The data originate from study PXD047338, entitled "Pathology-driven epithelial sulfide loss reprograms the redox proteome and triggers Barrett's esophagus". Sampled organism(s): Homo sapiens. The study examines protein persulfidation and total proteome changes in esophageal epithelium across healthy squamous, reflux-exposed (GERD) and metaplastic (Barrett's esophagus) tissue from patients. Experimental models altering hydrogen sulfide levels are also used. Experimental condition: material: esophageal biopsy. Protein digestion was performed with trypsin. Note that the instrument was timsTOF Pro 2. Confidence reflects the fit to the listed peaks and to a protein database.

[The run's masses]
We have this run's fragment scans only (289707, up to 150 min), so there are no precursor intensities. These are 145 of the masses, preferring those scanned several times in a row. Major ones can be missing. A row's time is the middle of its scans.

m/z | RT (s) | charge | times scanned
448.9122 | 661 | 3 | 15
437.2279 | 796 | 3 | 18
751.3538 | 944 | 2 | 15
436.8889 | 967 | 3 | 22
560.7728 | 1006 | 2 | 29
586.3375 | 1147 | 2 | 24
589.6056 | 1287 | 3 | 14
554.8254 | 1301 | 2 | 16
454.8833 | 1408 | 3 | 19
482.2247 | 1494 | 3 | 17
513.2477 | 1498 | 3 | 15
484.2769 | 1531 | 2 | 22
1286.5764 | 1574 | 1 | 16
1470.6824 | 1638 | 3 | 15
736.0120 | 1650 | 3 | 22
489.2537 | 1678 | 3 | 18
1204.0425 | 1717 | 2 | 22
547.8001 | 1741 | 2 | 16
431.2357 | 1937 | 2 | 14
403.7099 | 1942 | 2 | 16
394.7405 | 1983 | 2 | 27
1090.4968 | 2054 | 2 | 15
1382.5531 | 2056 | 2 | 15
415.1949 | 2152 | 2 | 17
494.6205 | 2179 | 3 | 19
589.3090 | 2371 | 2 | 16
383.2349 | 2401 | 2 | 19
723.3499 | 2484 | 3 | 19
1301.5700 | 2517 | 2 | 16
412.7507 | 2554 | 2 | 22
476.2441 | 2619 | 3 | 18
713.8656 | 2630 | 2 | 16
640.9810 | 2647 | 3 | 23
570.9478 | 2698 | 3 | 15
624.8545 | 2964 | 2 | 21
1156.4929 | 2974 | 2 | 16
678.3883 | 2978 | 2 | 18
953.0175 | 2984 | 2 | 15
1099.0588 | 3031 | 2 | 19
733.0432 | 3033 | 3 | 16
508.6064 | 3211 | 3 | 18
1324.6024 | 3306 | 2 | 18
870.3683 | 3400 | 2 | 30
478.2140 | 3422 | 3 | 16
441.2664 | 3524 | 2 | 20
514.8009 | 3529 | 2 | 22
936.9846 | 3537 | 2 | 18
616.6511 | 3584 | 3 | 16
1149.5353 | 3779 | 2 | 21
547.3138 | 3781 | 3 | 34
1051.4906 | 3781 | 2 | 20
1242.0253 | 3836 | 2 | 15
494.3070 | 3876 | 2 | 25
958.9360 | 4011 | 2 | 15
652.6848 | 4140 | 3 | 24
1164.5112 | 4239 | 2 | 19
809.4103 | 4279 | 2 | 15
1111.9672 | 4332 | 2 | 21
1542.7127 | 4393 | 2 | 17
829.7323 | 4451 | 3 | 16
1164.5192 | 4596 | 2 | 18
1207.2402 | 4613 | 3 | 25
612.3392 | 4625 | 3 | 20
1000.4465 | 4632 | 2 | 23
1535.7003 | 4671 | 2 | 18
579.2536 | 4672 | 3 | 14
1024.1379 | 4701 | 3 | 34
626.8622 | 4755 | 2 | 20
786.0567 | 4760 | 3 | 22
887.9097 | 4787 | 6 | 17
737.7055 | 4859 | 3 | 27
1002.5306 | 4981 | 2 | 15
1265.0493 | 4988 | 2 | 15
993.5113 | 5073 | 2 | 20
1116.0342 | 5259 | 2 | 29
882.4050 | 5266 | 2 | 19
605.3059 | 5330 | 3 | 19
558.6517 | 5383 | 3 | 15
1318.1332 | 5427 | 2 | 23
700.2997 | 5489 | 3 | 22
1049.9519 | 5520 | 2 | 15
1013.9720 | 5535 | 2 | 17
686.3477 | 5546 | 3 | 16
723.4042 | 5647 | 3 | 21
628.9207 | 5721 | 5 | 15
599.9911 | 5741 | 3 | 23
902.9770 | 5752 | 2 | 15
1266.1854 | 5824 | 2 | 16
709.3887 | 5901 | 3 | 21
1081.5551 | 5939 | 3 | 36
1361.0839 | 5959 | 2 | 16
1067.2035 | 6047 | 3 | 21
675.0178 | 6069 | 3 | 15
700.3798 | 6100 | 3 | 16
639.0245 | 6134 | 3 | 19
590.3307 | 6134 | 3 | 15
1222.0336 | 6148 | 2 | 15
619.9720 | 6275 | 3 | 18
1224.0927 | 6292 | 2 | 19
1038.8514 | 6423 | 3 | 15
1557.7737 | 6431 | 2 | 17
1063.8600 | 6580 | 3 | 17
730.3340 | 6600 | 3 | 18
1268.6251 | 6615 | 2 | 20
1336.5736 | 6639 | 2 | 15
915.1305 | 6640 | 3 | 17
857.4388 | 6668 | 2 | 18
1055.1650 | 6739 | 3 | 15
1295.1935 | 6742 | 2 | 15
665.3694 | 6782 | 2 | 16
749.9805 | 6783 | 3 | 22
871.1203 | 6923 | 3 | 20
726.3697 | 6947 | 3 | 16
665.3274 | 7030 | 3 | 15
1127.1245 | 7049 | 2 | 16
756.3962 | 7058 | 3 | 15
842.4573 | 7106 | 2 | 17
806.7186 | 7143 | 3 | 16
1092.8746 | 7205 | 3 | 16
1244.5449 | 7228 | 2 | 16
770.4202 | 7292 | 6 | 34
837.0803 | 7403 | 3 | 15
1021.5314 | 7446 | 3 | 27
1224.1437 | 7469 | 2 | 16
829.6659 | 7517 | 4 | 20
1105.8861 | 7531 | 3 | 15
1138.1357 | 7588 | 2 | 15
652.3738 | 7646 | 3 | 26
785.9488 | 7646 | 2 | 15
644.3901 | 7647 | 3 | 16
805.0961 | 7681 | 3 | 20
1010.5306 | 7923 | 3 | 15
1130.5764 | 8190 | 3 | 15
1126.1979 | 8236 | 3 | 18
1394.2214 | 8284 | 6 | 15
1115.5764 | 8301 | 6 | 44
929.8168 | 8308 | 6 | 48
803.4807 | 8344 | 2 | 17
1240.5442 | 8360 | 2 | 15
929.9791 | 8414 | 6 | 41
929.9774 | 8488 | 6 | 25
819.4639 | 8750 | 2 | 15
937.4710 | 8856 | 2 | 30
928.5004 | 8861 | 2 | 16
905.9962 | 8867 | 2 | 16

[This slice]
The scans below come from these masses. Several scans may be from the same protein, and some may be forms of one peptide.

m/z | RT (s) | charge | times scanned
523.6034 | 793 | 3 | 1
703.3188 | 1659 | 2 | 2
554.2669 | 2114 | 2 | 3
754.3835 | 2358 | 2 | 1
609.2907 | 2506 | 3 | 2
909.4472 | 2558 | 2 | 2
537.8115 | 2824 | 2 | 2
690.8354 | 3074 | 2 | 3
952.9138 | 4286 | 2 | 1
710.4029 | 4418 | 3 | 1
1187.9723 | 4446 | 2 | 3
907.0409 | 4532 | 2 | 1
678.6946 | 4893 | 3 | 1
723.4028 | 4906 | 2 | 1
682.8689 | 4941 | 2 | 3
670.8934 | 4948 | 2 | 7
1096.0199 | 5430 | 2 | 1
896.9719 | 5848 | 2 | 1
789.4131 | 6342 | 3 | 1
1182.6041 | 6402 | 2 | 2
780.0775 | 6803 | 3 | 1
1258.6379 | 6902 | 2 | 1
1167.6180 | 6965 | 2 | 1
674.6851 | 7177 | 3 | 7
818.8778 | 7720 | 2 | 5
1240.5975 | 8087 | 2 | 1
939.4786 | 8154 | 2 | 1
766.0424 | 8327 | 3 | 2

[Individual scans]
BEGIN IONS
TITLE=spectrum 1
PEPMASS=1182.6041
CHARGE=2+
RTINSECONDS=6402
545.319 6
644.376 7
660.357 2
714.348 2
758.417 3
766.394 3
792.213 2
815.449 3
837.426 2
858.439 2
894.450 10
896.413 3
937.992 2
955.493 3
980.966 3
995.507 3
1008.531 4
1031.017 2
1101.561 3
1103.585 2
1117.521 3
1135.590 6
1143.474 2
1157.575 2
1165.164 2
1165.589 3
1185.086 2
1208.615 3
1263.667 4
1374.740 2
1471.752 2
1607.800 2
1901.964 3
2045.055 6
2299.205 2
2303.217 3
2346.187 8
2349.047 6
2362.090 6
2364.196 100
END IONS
Fragment matches: 766.394: y6+ | 837.426: y7+ +A | 894.450: y8+ +G | 1135.590: y10+ +QI | 1263.667: y12+ +GA | 995.507: y20++ | 1031.017: y21++ +A | 644.376: b7+ | 758.417: b8+ +N | 815.449: b9+ +G | 1101.561: b12+ +SAQ | 1901.964: y19-NH3+ | 955.493: b11-H2O+ | 2364.196: precursor+
Proposed sequence: GFVAAVVNGSAQGAQIGAM(ox)LM(ox)AIR
Match confidence: high, 90%
Source protein: Thymidine phosphorylase (TYMP, P19971)

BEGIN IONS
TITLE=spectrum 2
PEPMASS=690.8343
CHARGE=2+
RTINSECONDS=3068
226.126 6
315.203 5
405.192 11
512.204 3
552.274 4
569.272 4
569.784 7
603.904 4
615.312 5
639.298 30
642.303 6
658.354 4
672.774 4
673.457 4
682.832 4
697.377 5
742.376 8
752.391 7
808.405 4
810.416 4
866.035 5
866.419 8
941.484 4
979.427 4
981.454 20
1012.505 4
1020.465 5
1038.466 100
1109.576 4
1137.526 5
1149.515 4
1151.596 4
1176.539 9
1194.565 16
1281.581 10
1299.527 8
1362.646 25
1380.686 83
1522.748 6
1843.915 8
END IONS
Fragment matches: 405.192: y3+ +EEK | 552.274: y4+ +F | 639.298: y5+ +S | 752.391: y6+ +I | 866.419: y7+ +N | 981.454: y8+ +N(deam) | 1038.466: y9+ +G | 1137.526: y10+ +V | 569.272: y10++ | 1194.565: y11+ +G | 1281.581: y12+ +S | 742.376: b8+ | 1020.465: y9-H2O+ | 1176.539: y11-H2O+
Proposed sequence: VSGVGN(deam)NISFEEK
Match confidence: very high, 98%
Source protein: Alpha-2-macroglobulin-like protein 1 (A2ML1, A8K2U0)

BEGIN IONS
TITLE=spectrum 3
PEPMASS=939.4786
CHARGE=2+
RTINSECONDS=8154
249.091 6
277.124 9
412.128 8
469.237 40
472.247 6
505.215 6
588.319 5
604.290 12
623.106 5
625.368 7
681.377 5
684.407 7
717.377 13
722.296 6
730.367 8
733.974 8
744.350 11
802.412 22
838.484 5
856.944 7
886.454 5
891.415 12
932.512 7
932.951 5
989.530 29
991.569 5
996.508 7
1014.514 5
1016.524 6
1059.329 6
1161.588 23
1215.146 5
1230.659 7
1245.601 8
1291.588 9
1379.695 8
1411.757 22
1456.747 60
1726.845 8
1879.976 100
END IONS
Fragment matches: no ion series assigned
Proposed sequence: not identified

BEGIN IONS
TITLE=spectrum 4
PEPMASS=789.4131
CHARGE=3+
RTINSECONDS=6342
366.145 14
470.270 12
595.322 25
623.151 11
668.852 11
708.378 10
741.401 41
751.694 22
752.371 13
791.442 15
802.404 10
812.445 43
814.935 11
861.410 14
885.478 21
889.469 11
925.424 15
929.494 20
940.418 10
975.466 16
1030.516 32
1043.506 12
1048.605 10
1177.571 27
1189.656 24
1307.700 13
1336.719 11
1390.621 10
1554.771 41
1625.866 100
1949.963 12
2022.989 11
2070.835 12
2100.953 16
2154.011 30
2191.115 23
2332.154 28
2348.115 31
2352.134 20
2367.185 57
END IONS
Fragment matches: 741.401: y7+ | 812.445: y8+ +A | 1030.516: y9+ +W(diox) | 1177.571: y10+ +F | 929.494: b8+ | 1189.656: b10+ +FI | 595.322: b10++ | 1336.719: b11+ +F | 668.852: b11++ | 1554.771: b12+ +W(diox)
Proposed sequence: ESKKEDLVFIFW(diox)APESAPLK
Match confidence: low, 40%
Source protein: Cofilin-1 (CFL1, P23528) (or a close relative), if the peptide is right

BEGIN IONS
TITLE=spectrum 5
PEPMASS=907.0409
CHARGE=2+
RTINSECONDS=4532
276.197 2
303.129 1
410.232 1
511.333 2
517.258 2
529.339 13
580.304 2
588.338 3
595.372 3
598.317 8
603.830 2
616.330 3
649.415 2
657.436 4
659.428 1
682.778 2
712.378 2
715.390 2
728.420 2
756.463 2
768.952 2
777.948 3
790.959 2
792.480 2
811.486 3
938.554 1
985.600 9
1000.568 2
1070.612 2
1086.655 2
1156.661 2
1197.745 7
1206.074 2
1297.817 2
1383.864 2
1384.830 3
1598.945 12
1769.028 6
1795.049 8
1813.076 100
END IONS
Fragment matches: 529.339: y5+ | 657.436: y6+ +K | 985.600: y9+ +TNL | 1197.745: y11+ +LV | 1383.864: y13+ +SV | 756.463: y14++ +Q | 1598.945: y15+ +S | 517.258: b5+ | 616.330: b6+ +V | 1156.661: b11+ | 511.333: y5-H2O+ | 790.959: y15-H2O++ | 598.317: b6-H2O+ | 712.378: b7-NH3+ | 588.338: a6+ | 1813.076: precursor+ | 303.129: int(SQS)
Proposed sequence: TISQSVLVTNLKPATIK
Match confidence: very high, 99%
Source protein: Alpha-2-macroglobulin-like protein 1 (A2ML1, A8K2U0)

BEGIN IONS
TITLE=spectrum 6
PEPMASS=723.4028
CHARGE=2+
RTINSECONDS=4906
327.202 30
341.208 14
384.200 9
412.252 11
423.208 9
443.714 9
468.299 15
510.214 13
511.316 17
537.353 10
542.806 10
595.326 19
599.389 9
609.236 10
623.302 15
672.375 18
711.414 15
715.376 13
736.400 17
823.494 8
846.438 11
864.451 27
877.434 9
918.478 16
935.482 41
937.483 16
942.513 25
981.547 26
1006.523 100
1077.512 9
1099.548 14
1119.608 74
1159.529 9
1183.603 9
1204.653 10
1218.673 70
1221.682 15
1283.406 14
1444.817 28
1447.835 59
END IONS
Fragment matches: no ion series assigned
Proposed sequence: no peptide assigned

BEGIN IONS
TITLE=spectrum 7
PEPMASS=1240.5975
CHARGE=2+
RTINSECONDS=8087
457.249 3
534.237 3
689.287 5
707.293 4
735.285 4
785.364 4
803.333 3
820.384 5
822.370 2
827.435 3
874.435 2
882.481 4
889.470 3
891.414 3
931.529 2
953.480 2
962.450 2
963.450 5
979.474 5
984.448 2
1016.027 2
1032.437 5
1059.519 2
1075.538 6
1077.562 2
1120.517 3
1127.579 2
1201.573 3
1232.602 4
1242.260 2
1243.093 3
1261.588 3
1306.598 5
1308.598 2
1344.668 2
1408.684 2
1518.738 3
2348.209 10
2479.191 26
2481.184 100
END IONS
Fragment matches: 1120.517: y11+ | 1306.598: y13+ +DA | 1518.738: y15+ +LV | 707.293: b7+ | 820.384: b8+ +L | 891.414: b9+ +A | 962.450: b10+ +A | 1075.538: b11+ +L | 689.287: b7-H2O+
Proposed sequence: YNTAADALAALVDAAASAPQM(ox)DVSK
Match confidence: high, 90%
Source protein: Nuclear receptor corepressor 1 (NCOR1, O75376)

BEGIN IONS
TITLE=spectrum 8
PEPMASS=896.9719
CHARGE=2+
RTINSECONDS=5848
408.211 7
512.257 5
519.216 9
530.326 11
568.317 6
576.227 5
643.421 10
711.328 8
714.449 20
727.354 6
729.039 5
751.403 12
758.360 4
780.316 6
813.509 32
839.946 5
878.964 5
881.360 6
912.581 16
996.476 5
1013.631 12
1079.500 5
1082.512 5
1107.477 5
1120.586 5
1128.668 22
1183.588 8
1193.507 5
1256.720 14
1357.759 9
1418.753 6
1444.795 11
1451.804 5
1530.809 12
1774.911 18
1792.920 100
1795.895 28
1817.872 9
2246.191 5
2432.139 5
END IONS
Fragment matches: 530.326: y5+ | 643.421: y6+ +L | 714.449: y7+ +A | 813.509: y8+ +V | 912.581: y9+ +V | 1013.631: y10+ +T | 1128.668: y11+ +D | 1256.720: y12+ +Q | 1357.759: y13+ +T | 1444.795: y14+ +S | 839.946: y16++ +FS | 780.316: b8+ | 881.360: b9+ +T | 1079.500: b11+ +VV | 519.216: b6-H2O+
Proposed sequence: GGFSSTQDTVVALQALAK
Match confidence: very high, 99%
Source protein: Alpha-2-macroglobulin-like protein 1 (A2ML1, A8K2U0)

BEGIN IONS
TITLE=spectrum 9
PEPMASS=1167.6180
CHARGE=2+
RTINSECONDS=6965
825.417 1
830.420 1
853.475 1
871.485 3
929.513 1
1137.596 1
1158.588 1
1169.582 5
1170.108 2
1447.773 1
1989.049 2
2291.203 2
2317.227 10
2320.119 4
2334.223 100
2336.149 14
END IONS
Fragment matches: 830.420: b7+
Proposed sequence: ESKKEDLVFIFWAPESAPLK
Match confidence: low, 60%
Source protein: Cofilin-1 (CFL1, P23528) (or a close relative), if the peptide is right

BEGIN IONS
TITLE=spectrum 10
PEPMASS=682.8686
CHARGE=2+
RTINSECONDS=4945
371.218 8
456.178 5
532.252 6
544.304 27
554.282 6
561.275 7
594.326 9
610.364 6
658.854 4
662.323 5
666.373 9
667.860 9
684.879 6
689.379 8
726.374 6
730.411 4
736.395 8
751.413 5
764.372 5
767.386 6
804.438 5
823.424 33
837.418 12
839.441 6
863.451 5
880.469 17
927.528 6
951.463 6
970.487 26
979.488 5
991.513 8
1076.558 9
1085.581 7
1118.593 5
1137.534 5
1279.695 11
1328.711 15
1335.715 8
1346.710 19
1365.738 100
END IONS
Fragment matches: 767.386: y7+ | 880.469: y8+ +I | 951.463: b10+ | 863.451: y8-NH3+ | 1118.593: b12-H2O+
Proposed sequence: LGGSAVISLEGKPL + an aluminium ion in place of three protons (+23.958 Da) (site open)
Match confidence: low, 40%
Source protein: Cofilin-1 (CFL1, P23528), if the peptide is right

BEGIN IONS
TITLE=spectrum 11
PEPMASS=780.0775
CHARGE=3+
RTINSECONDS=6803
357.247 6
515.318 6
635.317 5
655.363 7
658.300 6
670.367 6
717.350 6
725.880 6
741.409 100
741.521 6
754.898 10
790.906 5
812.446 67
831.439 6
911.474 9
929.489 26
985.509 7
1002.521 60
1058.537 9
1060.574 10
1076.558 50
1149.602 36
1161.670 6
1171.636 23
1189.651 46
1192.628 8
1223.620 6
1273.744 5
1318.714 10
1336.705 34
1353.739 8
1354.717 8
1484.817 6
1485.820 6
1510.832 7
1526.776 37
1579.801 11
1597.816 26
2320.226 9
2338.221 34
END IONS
Fragment matches: 357.247: y3+ +PLK | 515.318: y5+ +SA | 741.409: y7+ +PE | 812.446: y8+ +A | 1002.521: y9+ +W(kyn) | 754.898: y13++ | 929.489: b8+ | 1076.558: b9+ +F | 1189.651: b10+ +I | 1336.705: b11+ +F | 1526.776: b12+ +W(kyn) | 1597.816: b13+ +A | 911.474: b8-H2O+ | 1058.537: b9-H2O+ | 1171.636: b10-H2O+ | 1579.801: b13-H2O+ | 790.906: b13-NH3++ | 2338.221: precursor+
Proposed sequence: ESKKEDLVFIFW(kyn)APESAPLK
Match confidence: high, 90%
Source protein: Cofilin-1 (CFL1, P23528) (or a close relative)

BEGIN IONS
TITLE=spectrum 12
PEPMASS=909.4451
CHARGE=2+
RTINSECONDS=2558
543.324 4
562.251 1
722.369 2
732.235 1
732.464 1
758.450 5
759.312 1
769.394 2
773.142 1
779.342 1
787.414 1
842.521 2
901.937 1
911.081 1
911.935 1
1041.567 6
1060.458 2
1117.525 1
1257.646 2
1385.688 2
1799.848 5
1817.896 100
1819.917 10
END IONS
Fragment matches: 543.324: y5+ | 758.450: y7+ +SK | 1041.567: y10+ +PAD | 1385.688: y13+ +ETN | 562.251: b5+ | 1060.458: b10+ | 769.394: y15-H2O++ | 1817.896: precursor+
Proposed sequence: VM(diox)LGETNPADSKPGTIR
Match confidence: low, 40%
Source protein: Isoform 3 of Nucleoside diphosphate kinase B (NME2, P22392-2) (or a close relative), if the peptide is right

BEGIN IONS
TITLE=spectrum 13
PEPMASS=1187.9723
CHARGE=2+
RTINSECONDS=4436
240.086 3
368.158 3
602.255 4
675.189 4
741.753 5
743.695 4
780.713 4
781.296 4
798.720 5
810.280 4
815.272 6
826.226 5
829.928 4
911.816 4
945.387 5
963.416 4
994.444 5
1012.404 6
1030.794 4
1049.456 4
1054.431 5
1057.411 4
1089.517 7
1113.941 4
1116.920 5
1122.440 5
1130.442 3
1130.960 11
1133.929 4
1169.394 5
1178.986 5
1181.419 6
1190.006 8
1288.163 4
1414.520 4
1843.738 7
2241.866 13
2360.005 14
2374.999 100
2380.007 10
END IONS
Fragment matches: 810.280: y7+ | 1414.520: y12+ | 1089.517: b9+ | 1130.442: b19++ | 368.158: b3-H2O+ | 2241.866: b19-H2O+ | 1178.986: precursor-H2O++
Proposed sequence: EQQDLEFAKEM(ox)AEDDDDSFP
Match confidence: low, 60%
Source protein: 26S proteasome non-ATPase regulatory subunit 3 (PSMD3, O43242), if the peptide is right

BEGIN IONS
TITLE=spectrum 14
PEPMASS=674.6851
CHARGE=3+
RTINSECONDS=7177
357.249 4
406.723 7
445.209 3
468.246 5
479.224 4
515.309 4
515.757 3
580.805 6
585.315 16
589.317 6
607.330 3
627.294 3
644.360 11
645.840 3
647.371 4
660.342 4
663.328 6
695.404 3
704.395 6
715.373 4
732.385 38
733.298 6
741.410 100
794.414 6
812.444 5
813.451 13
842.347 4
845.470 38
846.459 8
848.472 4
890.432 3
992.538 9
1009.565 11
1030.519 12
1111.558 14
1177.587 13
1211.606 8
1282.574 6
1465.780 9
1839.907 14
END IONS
Compared with scan 11, the neutral mass is about 316.18 Da lighter. Shared peaks include that scan's y3+, y5+, y7+ and y8+.
Fragment matches: 357.249: y3+ +PLK | 515.309: y5+ +SA | 644.360: y6+ +E | 741.410: y7+ +P | 812.444: y8+ +A | 406.723: y8++ | 1030.519: y9+ +W(diox) | 515.757: y9++ | 1177.587: y10+ +F | 645.840: y11++ +I | 585.315: b5+ | 732.385: b6+ +F | 845.470: b7+ +I | 992.538: b8+ +F | 468.246: b4-H2O+ | 715.373: b6-NH3+ | 704.395: a6+ | 479.224: int(IFW(diox))
Proposed sequence: KEDLVFIFW(diox)APESAPLK
Match confidence: high, 90%
Source protein: Cofilin-1 (CFL1, P23528) (or a close relative)

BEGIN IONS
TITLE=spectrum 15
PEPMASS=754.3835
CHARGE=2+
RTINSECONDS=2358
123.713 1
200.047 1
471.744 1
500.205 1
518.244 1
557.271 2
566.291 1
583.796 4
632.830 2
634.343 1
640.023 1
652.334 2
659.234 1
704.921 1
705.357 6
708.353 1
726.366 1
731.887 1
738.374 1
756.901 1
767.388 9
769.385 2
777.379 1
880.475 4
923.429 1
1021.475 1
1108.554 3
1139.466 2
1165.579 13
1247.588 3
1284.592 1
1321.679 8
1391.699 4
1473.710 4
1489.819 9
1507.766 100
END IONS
Compared with scan 2, the neutral mass is about 127.10 Da heavier. Moved by the same mass, divided by the ion's charge: that scan's y8+ to 1108.554 (y9+ here), y9+ to 1165.579 (y10+ here), y10++ to 632.830 (y11++ here), y11+ to 1321.679 (y12+ here).
Fragment matches: 767.388: y6+ | 880.475: y7+ +I | 1108.554: y9+ +NN | 1165.579: y10+ +G | 632.830: y11++ +V | 1321.679: y12+ +G | 652.334: y12-H2O++ | 1391.699: y13-NH3+ | 1507.766: precursor+
Proposed sequence: VSGVGNNISFEEKK
Match confidence: high, 90%
Source protein: Alpha-2-macroglobulin-like protein 1 (A2ML1, A8K2U0)

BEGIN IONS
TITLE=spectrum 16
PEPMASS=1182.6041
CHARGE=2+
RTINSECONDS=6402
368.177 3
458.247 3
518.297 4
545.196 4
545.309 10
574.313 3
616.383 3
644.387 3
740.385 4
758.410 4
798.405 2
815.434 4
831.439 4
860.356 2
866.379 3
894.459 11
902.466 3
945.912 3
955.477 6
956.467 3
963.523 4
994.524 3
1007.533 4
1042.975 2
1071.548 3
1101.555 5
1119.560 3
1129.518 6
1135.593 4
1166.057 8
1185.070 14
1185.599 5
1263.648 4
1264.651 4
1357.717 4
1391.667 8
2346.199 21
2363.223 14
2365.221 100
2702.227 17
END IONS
Same precursor as scan 1 and at about the same time. Recurring here: that scan's b7+, b8+, b9+, b12+, y8+, y10+ and y12+.
Fragment matches: 894.459: y8+ | 1007.533: y9+ +I | 1135.593: y10+ +Q | 1263.648: y12+ +GA | 545.309: b6+ | 644.387: b7+ +V | 758.410: b8+ +N | 815.434: b9+ +G | 902.466: b10+ +S | 1101.555: b12+ +AQ | 1071.548: y22-H2O++ | 798.405: b9-NH3+ | 956.467: b11-NH3+ | 616.383: a7+ | 1264.651: y12+ 13C
Proposed sequence: GFVAAVVNGSAQGAQIGAM(ox)LM(ox)AIR
Match confidence: high, 90%
Source protein: Thymidine phosphorylase (TYMP, P19971)

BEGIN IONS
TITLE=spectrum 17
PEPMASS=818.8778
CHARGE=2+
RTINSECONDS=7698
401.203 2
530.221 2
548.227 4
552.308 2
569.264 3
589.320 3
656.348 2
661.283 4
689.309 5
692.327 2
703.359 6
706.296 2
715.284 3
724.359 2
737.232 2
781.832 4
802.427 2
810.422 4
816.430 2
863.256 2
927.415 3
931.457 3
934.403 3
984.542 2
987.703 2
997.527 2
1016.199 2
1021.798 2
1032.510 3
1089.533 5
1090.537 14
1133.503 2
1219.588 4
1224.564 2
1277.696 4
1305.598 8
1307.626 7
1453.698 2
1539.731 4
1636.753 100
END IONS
Fragment matches: 703.359: y5+ | 816.430: y6+ +L | 931.457: y7+ +D | 1032.510: y8+ +T | 1089.533: y9+ +G | 1305.598: y11+ +SE | 548.227: b5+ | 706.296: b7+ +GT | 934.403: b9+ +DL | 530.221: b5-H2O+ | 1636.753: precursor+
Proposed sequence: PSFSEGTDLFSFFR
Match confidence: very high, 99%
Source protein: Alpha-2-macroglobulin-like protein 1 (A2ML1, A8K2U0)

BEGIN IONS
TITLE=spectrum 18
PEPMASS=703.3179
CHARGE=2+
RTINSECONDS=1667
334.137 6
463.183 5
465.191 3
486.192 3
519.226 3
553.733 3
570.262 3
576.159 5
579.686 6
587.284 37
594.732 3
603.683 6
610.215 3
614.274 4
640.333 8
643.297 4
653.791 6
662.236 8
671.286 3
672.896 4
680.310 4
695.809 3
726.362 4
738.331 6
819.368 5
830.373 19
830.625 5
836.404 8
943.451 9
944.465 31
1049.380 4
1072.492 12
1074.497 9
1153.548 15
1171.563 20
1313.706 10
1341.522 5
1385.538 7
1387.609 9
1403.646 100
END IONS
Fragment matches: 587.284: y5+ | 830.373: y7+ +QD | 943.451: y8+ +L | 1072.492: y9+ +E | 1171.563: y10+ +V | 334.137: b3+ +SM(ox)V | 463.183: b4+ +E | 570.262: y5-NH3+ | 1153.548: y10-H2O+
Proposed sequence: SM(ox)VELQDPNSNR
Match confidence: high, 90%
Source protein: Alpha-2-macroglobulin-like protein 1 (A2ML1, A8K2U0)

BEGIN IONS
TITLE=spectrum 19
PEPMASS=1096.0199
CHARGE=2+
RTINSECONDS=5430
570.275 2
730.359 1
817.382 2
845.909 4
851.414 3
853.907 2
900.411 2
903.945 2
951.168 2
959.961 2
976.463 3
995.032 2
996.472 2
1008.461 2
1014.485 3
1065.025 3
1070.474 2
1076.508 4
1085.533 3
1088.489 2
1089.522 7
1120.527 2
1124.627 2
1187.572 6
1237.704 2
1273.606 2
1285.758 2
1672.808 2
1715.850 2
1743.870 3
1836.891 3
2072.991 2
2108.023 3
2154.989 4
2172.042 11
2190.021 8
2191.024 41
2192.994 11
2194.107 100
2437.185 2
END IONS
Fragment matches: 851.414: y7+ | 1014.485: y8+ +Y | 1085.533: y9+ +A | 1273.606: y11+ +ST | 730.359: b7+ | 817.382: b8+ +S | 996.472: y8-H2O+ | 900.411: b9-H2O+ | 1088.489: b11-H2O+ | 2191.024: precursor+
Proposed sequence: VTITADESTSTAYM(ox)ELSSLR
Match confidence: high, 90%
Source protein: Immunoglobulin heavy variable 1-69D (IGHV1-69D, A0A0B4J2H0)

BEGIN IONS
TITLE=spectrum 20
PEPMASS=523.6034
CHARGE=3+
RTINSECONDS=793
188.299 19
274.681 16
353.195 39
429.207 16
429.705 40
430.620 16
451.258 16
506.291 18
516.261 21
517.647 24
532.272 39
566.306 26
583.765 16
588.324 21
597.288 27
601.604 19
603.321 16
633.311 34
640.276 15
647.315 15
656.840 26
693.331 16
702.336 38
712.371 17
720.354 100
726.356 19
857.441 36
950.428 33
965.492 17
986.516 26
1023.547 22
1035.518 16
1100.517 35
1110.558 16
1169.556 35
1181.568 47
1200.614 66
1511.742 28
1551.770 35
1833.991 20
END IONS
Fragment matches: 532.272: y6+ | 633.311: y7+ +T | 720.354: y8+ +S | 429.207: y9++ +H | 1100.517: y11+ +DK | 656.840: y13++ +LV | 702.336: y8-H2O+ | 1181.568: y12-H2O+ | 712.371: y14-NH3++ | 451.258: b4-H2O+
Proposed sequence: QQLVDKHSTGGVGDK
Match confidence: high, 90%
Source protein: Thymidine phosphorylase (TYMP, P19971)

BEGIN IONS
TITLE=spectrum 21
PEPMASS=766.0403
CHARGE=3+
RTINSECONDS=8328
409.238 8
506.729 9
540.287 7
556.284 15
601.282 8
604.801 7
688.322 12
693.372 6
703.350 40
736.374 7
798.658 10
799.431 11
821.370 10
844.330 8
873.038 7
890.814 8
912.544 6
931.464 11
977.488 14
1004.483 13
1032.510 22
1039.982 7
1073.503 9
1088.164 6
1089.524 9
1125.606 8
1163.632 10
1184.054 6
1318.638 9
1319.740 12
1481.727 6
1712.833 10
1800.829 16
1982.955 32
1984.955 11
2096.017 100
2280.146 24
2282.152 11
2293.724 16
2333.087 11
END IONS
Fragment matches: 556.284: y4+ | 703.350: y5+ +F | 931.464: y7+ +DL | 1032.510: y8+ +T | 1089.524: y9+ +G | 1982.955: y16+ | 2096.017: y17+ +I | 601.282: y10-NH3++
Proposed sequence: SIIW(kyn)RPSFSEGTDLFSFFR
Match confidence: very low, 35%
Source protein: Alpha-2-macroglobulin-like protein 1 (A2ML1, A8K2U0), if the peptide is right

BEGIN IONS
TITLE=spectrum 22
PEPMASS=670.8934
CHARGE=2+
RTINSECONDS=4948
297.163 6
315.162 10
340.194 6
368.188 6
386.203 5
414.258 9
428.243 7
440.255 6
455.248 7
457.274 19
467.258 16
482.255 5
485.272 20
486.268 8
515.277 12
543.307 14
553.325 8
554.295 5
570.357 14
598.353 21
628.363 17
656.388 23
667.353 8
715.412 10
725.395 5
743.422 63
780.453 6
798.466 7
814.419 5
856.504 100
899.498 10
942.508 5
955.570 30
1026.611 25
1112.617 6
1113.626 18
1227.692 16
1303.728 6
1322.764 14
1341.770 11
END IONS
Fragment matches: 543.307: y5+ | 656.388: y6+ +L | 743.422: y7+ +S | 856.504: y8+ +I | 955.570: y9+ +V | 1026.611: y10+ +A | 1113.626: y11+ +S | 1227.692: y13+ +GG | 315.162: b4+ | 386.203: b5+ +A | 485.272: b6+ +V | 598.353: b7+ +I | 798.466: b9+ +SL | 1112.617: b12+ +EGK | 368.188: b5-H2O+ | 467.258: b6-H2O+ | 780.453: b9-H2O+ | 457.274: a6+ | 570.357: a7+ | 428.243: int(LEGK)
Proposed sequence: LGGSAVISLEGKPL
Match confidence: very high, 99%
Source protein: Cofilin-1 (CFL1, P23528)

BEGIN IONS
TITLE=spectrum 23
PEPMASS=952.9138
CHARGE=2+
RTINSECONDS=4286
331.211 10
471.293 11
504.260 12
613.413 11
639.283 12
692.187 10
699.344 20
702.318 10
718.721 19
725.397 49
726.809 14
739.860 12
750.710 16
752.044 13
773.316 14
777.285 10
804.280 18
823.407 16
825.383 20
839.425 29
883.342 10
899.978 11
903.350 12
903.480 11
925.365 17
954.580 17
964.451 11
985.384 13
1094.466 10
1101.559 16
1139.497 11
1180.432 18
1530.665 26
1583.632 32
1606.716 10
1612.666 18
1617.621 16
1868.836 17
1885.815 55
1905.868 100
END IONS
Fragment matches: 725.397: y6+ | 839.425: y7+ +N | 1101.559: y9+ +VY | 804.280: b6+ | 903.350: b7+ +V | 1612.666: y13-NH3+
Proposed sequence: FQM(ox)EDLVYNPEQVPR with an aluminium ion in place of three protons (+23.958 Da); the site is not settled
Match confidence: low, 40%
Source protein: Alpha-2-macroglobulin-like protein 1 (A2ML1, A8K2U0), if the peptide is right

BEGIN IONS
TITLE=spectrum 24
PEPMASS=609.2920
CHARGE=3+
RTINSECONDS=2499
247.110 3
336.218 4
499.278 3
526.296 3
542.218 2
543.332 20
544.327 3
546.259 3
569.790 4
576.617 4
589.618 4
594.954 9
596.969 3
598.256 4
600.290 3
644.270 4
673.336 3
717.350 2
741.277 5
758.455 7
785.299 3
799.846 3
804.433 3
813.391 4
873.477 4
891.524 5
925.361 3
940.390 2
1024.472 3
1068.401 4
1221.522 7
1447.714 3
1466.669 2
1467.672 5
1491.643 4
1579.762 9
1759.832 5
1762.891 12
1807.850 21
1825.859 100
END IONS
Fragment matches: 543.332: y5+ | 336.218: y6++ +K | 758.455: y7+ +S | 873.477: y8+ +D | 1466.669: y14+ | 1579.762: y15+ +L | 247.110: b2+ +VM(ox) | 785.299: b7+ | 526.296: y5-NH3+ | 569.790: y11-NH3++ | 1825.859: precursor+
Proposed sequence: VM(ox)LGETNPADSKPGTIR with an aluminium ion in place of three protons (+23.958 Da) (unlocalised)
Match confidence: low, 40%
Source protein: Isoform 3 of Nucleoside diphosphate kinase B (NME2, P22392-2) (or a close relative), if the peptide is right

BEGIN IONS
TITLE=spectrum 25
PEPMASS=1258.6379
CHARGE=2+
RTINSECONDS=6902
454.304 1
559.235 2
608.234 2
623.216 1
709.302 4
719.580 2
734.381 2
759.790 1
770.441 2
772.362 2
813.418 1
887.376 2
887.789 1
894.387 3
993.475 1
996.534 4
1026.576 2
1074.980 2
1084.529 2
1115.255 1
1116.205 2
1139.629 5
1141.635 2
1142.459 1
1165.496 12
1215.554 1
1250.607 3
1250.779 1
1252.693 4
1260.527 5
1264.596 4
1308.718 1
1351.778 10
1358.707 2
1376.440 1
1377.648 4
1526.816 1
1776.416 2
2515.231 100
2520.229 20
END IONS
Fragment matches: 709.302: y6+ | 894.387: y8+ +GQ | 1165.496: y11+ +GDV | 1377.648: y13+ +LV | 454.304: b4+ | 1139.629: b10+ | 1351.778: b12+ +LV
Proposed sequence: NIILEEGKEILVGDVGQTVDDPY
Match confidence: high, 90%
Source protein: Cofilin-1 (CFL1, P23528)

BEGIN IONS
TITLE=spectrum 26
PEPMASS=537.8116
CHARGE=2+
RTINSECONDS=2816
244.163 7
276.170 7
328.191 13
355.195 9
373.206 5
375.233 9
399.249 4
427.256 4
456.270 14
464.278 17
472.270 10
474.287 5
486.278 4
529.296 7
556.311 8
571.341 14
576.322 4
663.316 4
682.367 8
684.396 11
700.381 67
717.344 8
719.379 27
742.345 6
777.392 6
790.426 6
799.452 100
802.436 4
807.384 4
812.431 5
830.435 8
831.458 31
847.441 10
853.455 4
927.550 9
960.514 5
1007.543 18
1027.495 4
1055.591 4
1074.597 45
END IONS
Fragment matches: 244.163: y2+ +PK | 373.206: y3+ +E | 472.270: y4+ +V | 571.341: y5+ +V | 700.381: y6+ +E | 799.452: y7+ +V | 927.550: y8+ +K | 464.278: y8++ | 276.170: b2+ +FK | 375.233: b3+ +V | 831.458: b7+ | 355.195: y3-H2O+ | 682.367: y6-H2O+ | 486.278: b4-H2O+ | 684.396: b6-H2O+ | 529.296: precursor-NH3++ | 427.256: int(VEVV)
Proposed sequence: FKVEVVEPK
Match confidence: very high, 99%
Source protein: Alpha-2-macroglobulin-like protein 1 (A2ML1, A8K2U0)

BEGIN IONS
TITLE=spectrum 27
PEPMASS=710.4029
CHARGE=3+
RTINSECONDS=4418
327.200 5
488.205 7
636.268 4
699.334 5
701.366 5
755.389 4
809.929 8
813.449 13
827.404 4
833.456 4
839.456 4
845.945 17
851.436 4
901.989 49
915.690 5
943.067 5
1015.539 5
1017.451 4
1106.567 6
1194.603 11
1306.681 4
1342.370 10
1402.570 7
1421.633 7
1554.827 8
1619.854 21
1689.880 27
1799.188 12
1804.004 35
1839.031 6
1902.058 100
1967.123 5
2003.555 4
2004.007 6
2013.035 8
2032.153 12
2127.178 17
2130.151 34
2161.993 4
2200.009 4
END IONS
Fragment matches: 1106.567: y9+ | 1306.681: y11+ +LS | 809.929: y14++ +AQL | 1689.880: y15+ +A | 901.989: y16++ +L | 1902.058: y17+ +V | 1015.539: y18++ +Q | 327.200: b3+ +VQV | 701.366: y12-H2O++
Proposed sequence: VQVLAAQLLSDM(ox)KLQDGKR
Match confidence: high, 90%
Source protein: MTOR-associated protein MEAK7 (MEAK7, Q6P9B6)

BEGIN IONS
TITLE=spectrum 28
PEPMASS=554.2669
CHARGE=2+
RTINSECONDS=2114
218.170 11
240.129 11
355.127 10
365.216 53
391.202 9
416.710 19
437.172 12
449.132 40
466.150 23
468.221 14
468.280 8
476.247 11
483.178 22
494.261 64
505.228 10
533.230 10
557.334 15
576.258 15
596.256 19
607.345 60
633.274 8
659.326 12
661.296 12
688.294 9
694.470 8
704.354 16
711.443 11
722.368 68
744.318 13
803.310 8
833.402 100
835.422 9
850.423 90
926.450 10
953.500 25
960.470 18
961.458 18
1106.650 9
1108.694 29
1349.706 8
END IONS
Fragment matches: 365.216: y3+ +FAK | 494.261: y4+ +E | 607.345: y5+ +L | 722.368: y6+ +D | 850.423: y7+ +Q | 476.247: y4-H2O+ | 704.354: y6-H2O+ | 833.402: y7-NH3+ | 416.710: y7-H2O++ | 960.470: y8-H2O+ | 961.458: y8-NH3+ | 483.178: b4-H2O+ | 596.256: b5-H2O+ | 505.228: int(DLEF)
Proposed sequence: EQQDLEFAK
Match confidence: very high, 99%
Source protein: 26S proteasome non-ATPase regulatory subunit 3 (PSMD3, O43242)

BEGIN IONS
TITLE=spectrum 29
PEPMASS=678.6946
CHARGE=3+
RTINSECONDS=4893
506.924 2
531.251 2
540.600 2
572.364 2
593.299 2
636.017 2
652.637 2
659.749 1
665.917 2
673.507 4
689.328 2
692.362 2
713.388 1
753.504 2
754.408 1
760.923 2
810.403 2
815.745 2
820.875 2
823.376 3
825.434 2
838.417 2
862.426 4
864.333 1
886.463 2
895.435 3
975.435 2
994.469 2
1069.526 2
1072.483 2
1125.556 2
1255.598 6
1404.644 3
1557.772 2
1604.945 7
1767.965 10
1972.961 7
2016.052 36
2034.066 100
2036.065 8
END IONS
Fragment matches: 1604.945: y14+ | 1767.965: y15+ +Y | 838.417: b14++
Proposed sequence: EHYVDLKDRPFFAGLVK
Match confidence: low, 60%
Source protein: Isoform 3 of Nucleoside diphosphate kinase B (NME2, P22392-2) (or a close relative), if the peptide is right

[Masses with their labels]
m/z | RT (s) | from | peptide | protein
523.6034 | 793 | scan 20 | QQLVDKHSTGGVGDK | TYMP
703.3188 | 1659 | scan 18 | SM(ox)VELQDPNSNR | A2ML1
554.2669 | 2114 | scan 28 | EQQDLEFAK | PSMD3
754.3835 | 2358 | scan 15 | VSGVGNNISFEEKK | A2ML1
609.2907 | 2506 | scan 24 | VM(ox)LGETNPADSKPGTIR and an aluminium ion in place of three protons (+23.958 Da), position not fixed by the fragments (only a guess) | NME2 (or a close relative), if the peptide is right
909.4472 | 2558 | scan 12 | VM(diox)LGETNPADSKPGTIR (only a guess) | NME2 (or a close relative), if the peptide is right
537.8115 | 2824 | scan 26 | FKVEVVEPK | A2ML1
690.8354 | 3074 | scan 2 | VSGVGN(deam)NISFEEK | A2ML1
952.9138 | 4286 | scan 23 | FQM(ox)EDLVYNPEQVPR plus an aluminium ion in place of three protons (+23.958 Da), site not determined (only a guess) | A2ML1, if the peptide is right
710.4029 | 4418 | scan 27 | VQVLAAQLLSDM(ox)KLQDGKR | MEAK7
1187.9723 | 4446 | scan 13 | EQQDLEFAKEM(ox)AEDDDDSFP (uncertain) | PSMD3, if the peptide is right
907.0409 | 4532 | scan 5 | TISQSVLVTNLKPATIK | A2ML1
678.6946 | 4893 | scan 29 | EHYVDLKDRPFFAGLVK (uncertain) | NME2 (or a close relative), if the peptide is right
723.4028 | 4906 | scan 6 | unassigned | -
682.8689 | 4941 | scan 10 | LGGSAVISLEGKPL with an aluminium ion in place of three protons (+23.958 Da); the site is not settled (only a guess) | CFL1, if the peptide is right
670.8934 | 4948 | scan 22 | LGGSAVISLEGKPL | CFL1
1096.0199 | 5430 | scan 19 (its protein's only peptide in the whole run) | VTITADESTSTAYM(ox)ELSSLR | IGHV1-69D (rests on one peptide)
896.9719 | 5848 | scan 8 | GGFSSTQDTVVALQALAK | A2ML1
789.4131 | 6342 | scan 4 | ESKKEDLVFIFW(diox)APESAPLK (only a guess) | CFL1 (or a close relative), if the peptide is right
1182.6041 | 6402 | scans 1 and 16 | GFVAAVVNGSAQGAQIGAM(ox)LM(ox)AIR | TYMP
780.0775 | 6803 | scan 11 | ESKKEDLVFIFW(kyn)APESAPLK | CFL1 (or a close relative)
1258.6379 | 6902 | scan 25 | NIILEEGKEILVGDVGQTVDDPY | CFL1
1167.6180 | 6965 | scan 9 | ESKKEDLVFIFWAPESAPLK (uncertain) | CFL1 (or a close relative), if the peptide is right
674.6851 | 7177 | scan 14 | KEDLVFIFW(diox)APESAPLK | CFL1 (or a close relative)
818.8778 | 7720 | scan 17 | PSFSEGTDLFSFFR | A2ML1
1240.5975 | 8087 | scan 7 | YNTAADALAALVDAAASAPQM(ox)DVSK | NCOR1
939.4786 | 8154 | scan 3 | unassigned | -
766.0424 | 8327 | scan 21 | SIIW(kyn)RPSFSEGTDLFSFFR (only a guess) | A2ML1, if the peptide is right

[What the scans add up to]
- Scans 1, 16 and 20: 2 peptides of Thymidine phosphorylase (TYMP, P19971). These scans cover residues 56-79 and 110-124 of its 482 residues.
- Scans 2, 5, 8, 15, 17, 18 and 26: 7 peptides of Alpha-2-macroglobulin-like protein 1 (A2ML1, A8K2U0). These scans cover residues 98-111, 156-167, 219-227, 663-676, 1233-1250 and 1418-1434 of its 1454 residues. Scans 21 and 23 may belong here too.
- Scans 11, 14, 22 and 25: 4 peptides of Cofilin-1 (CFL1, P23528). These scans cover residues 46-68, 93-112 and 153-166 of its 166 residues. 2 of the peptides could also come from a close relative. Scans 4, 9 and 10 may belong here too.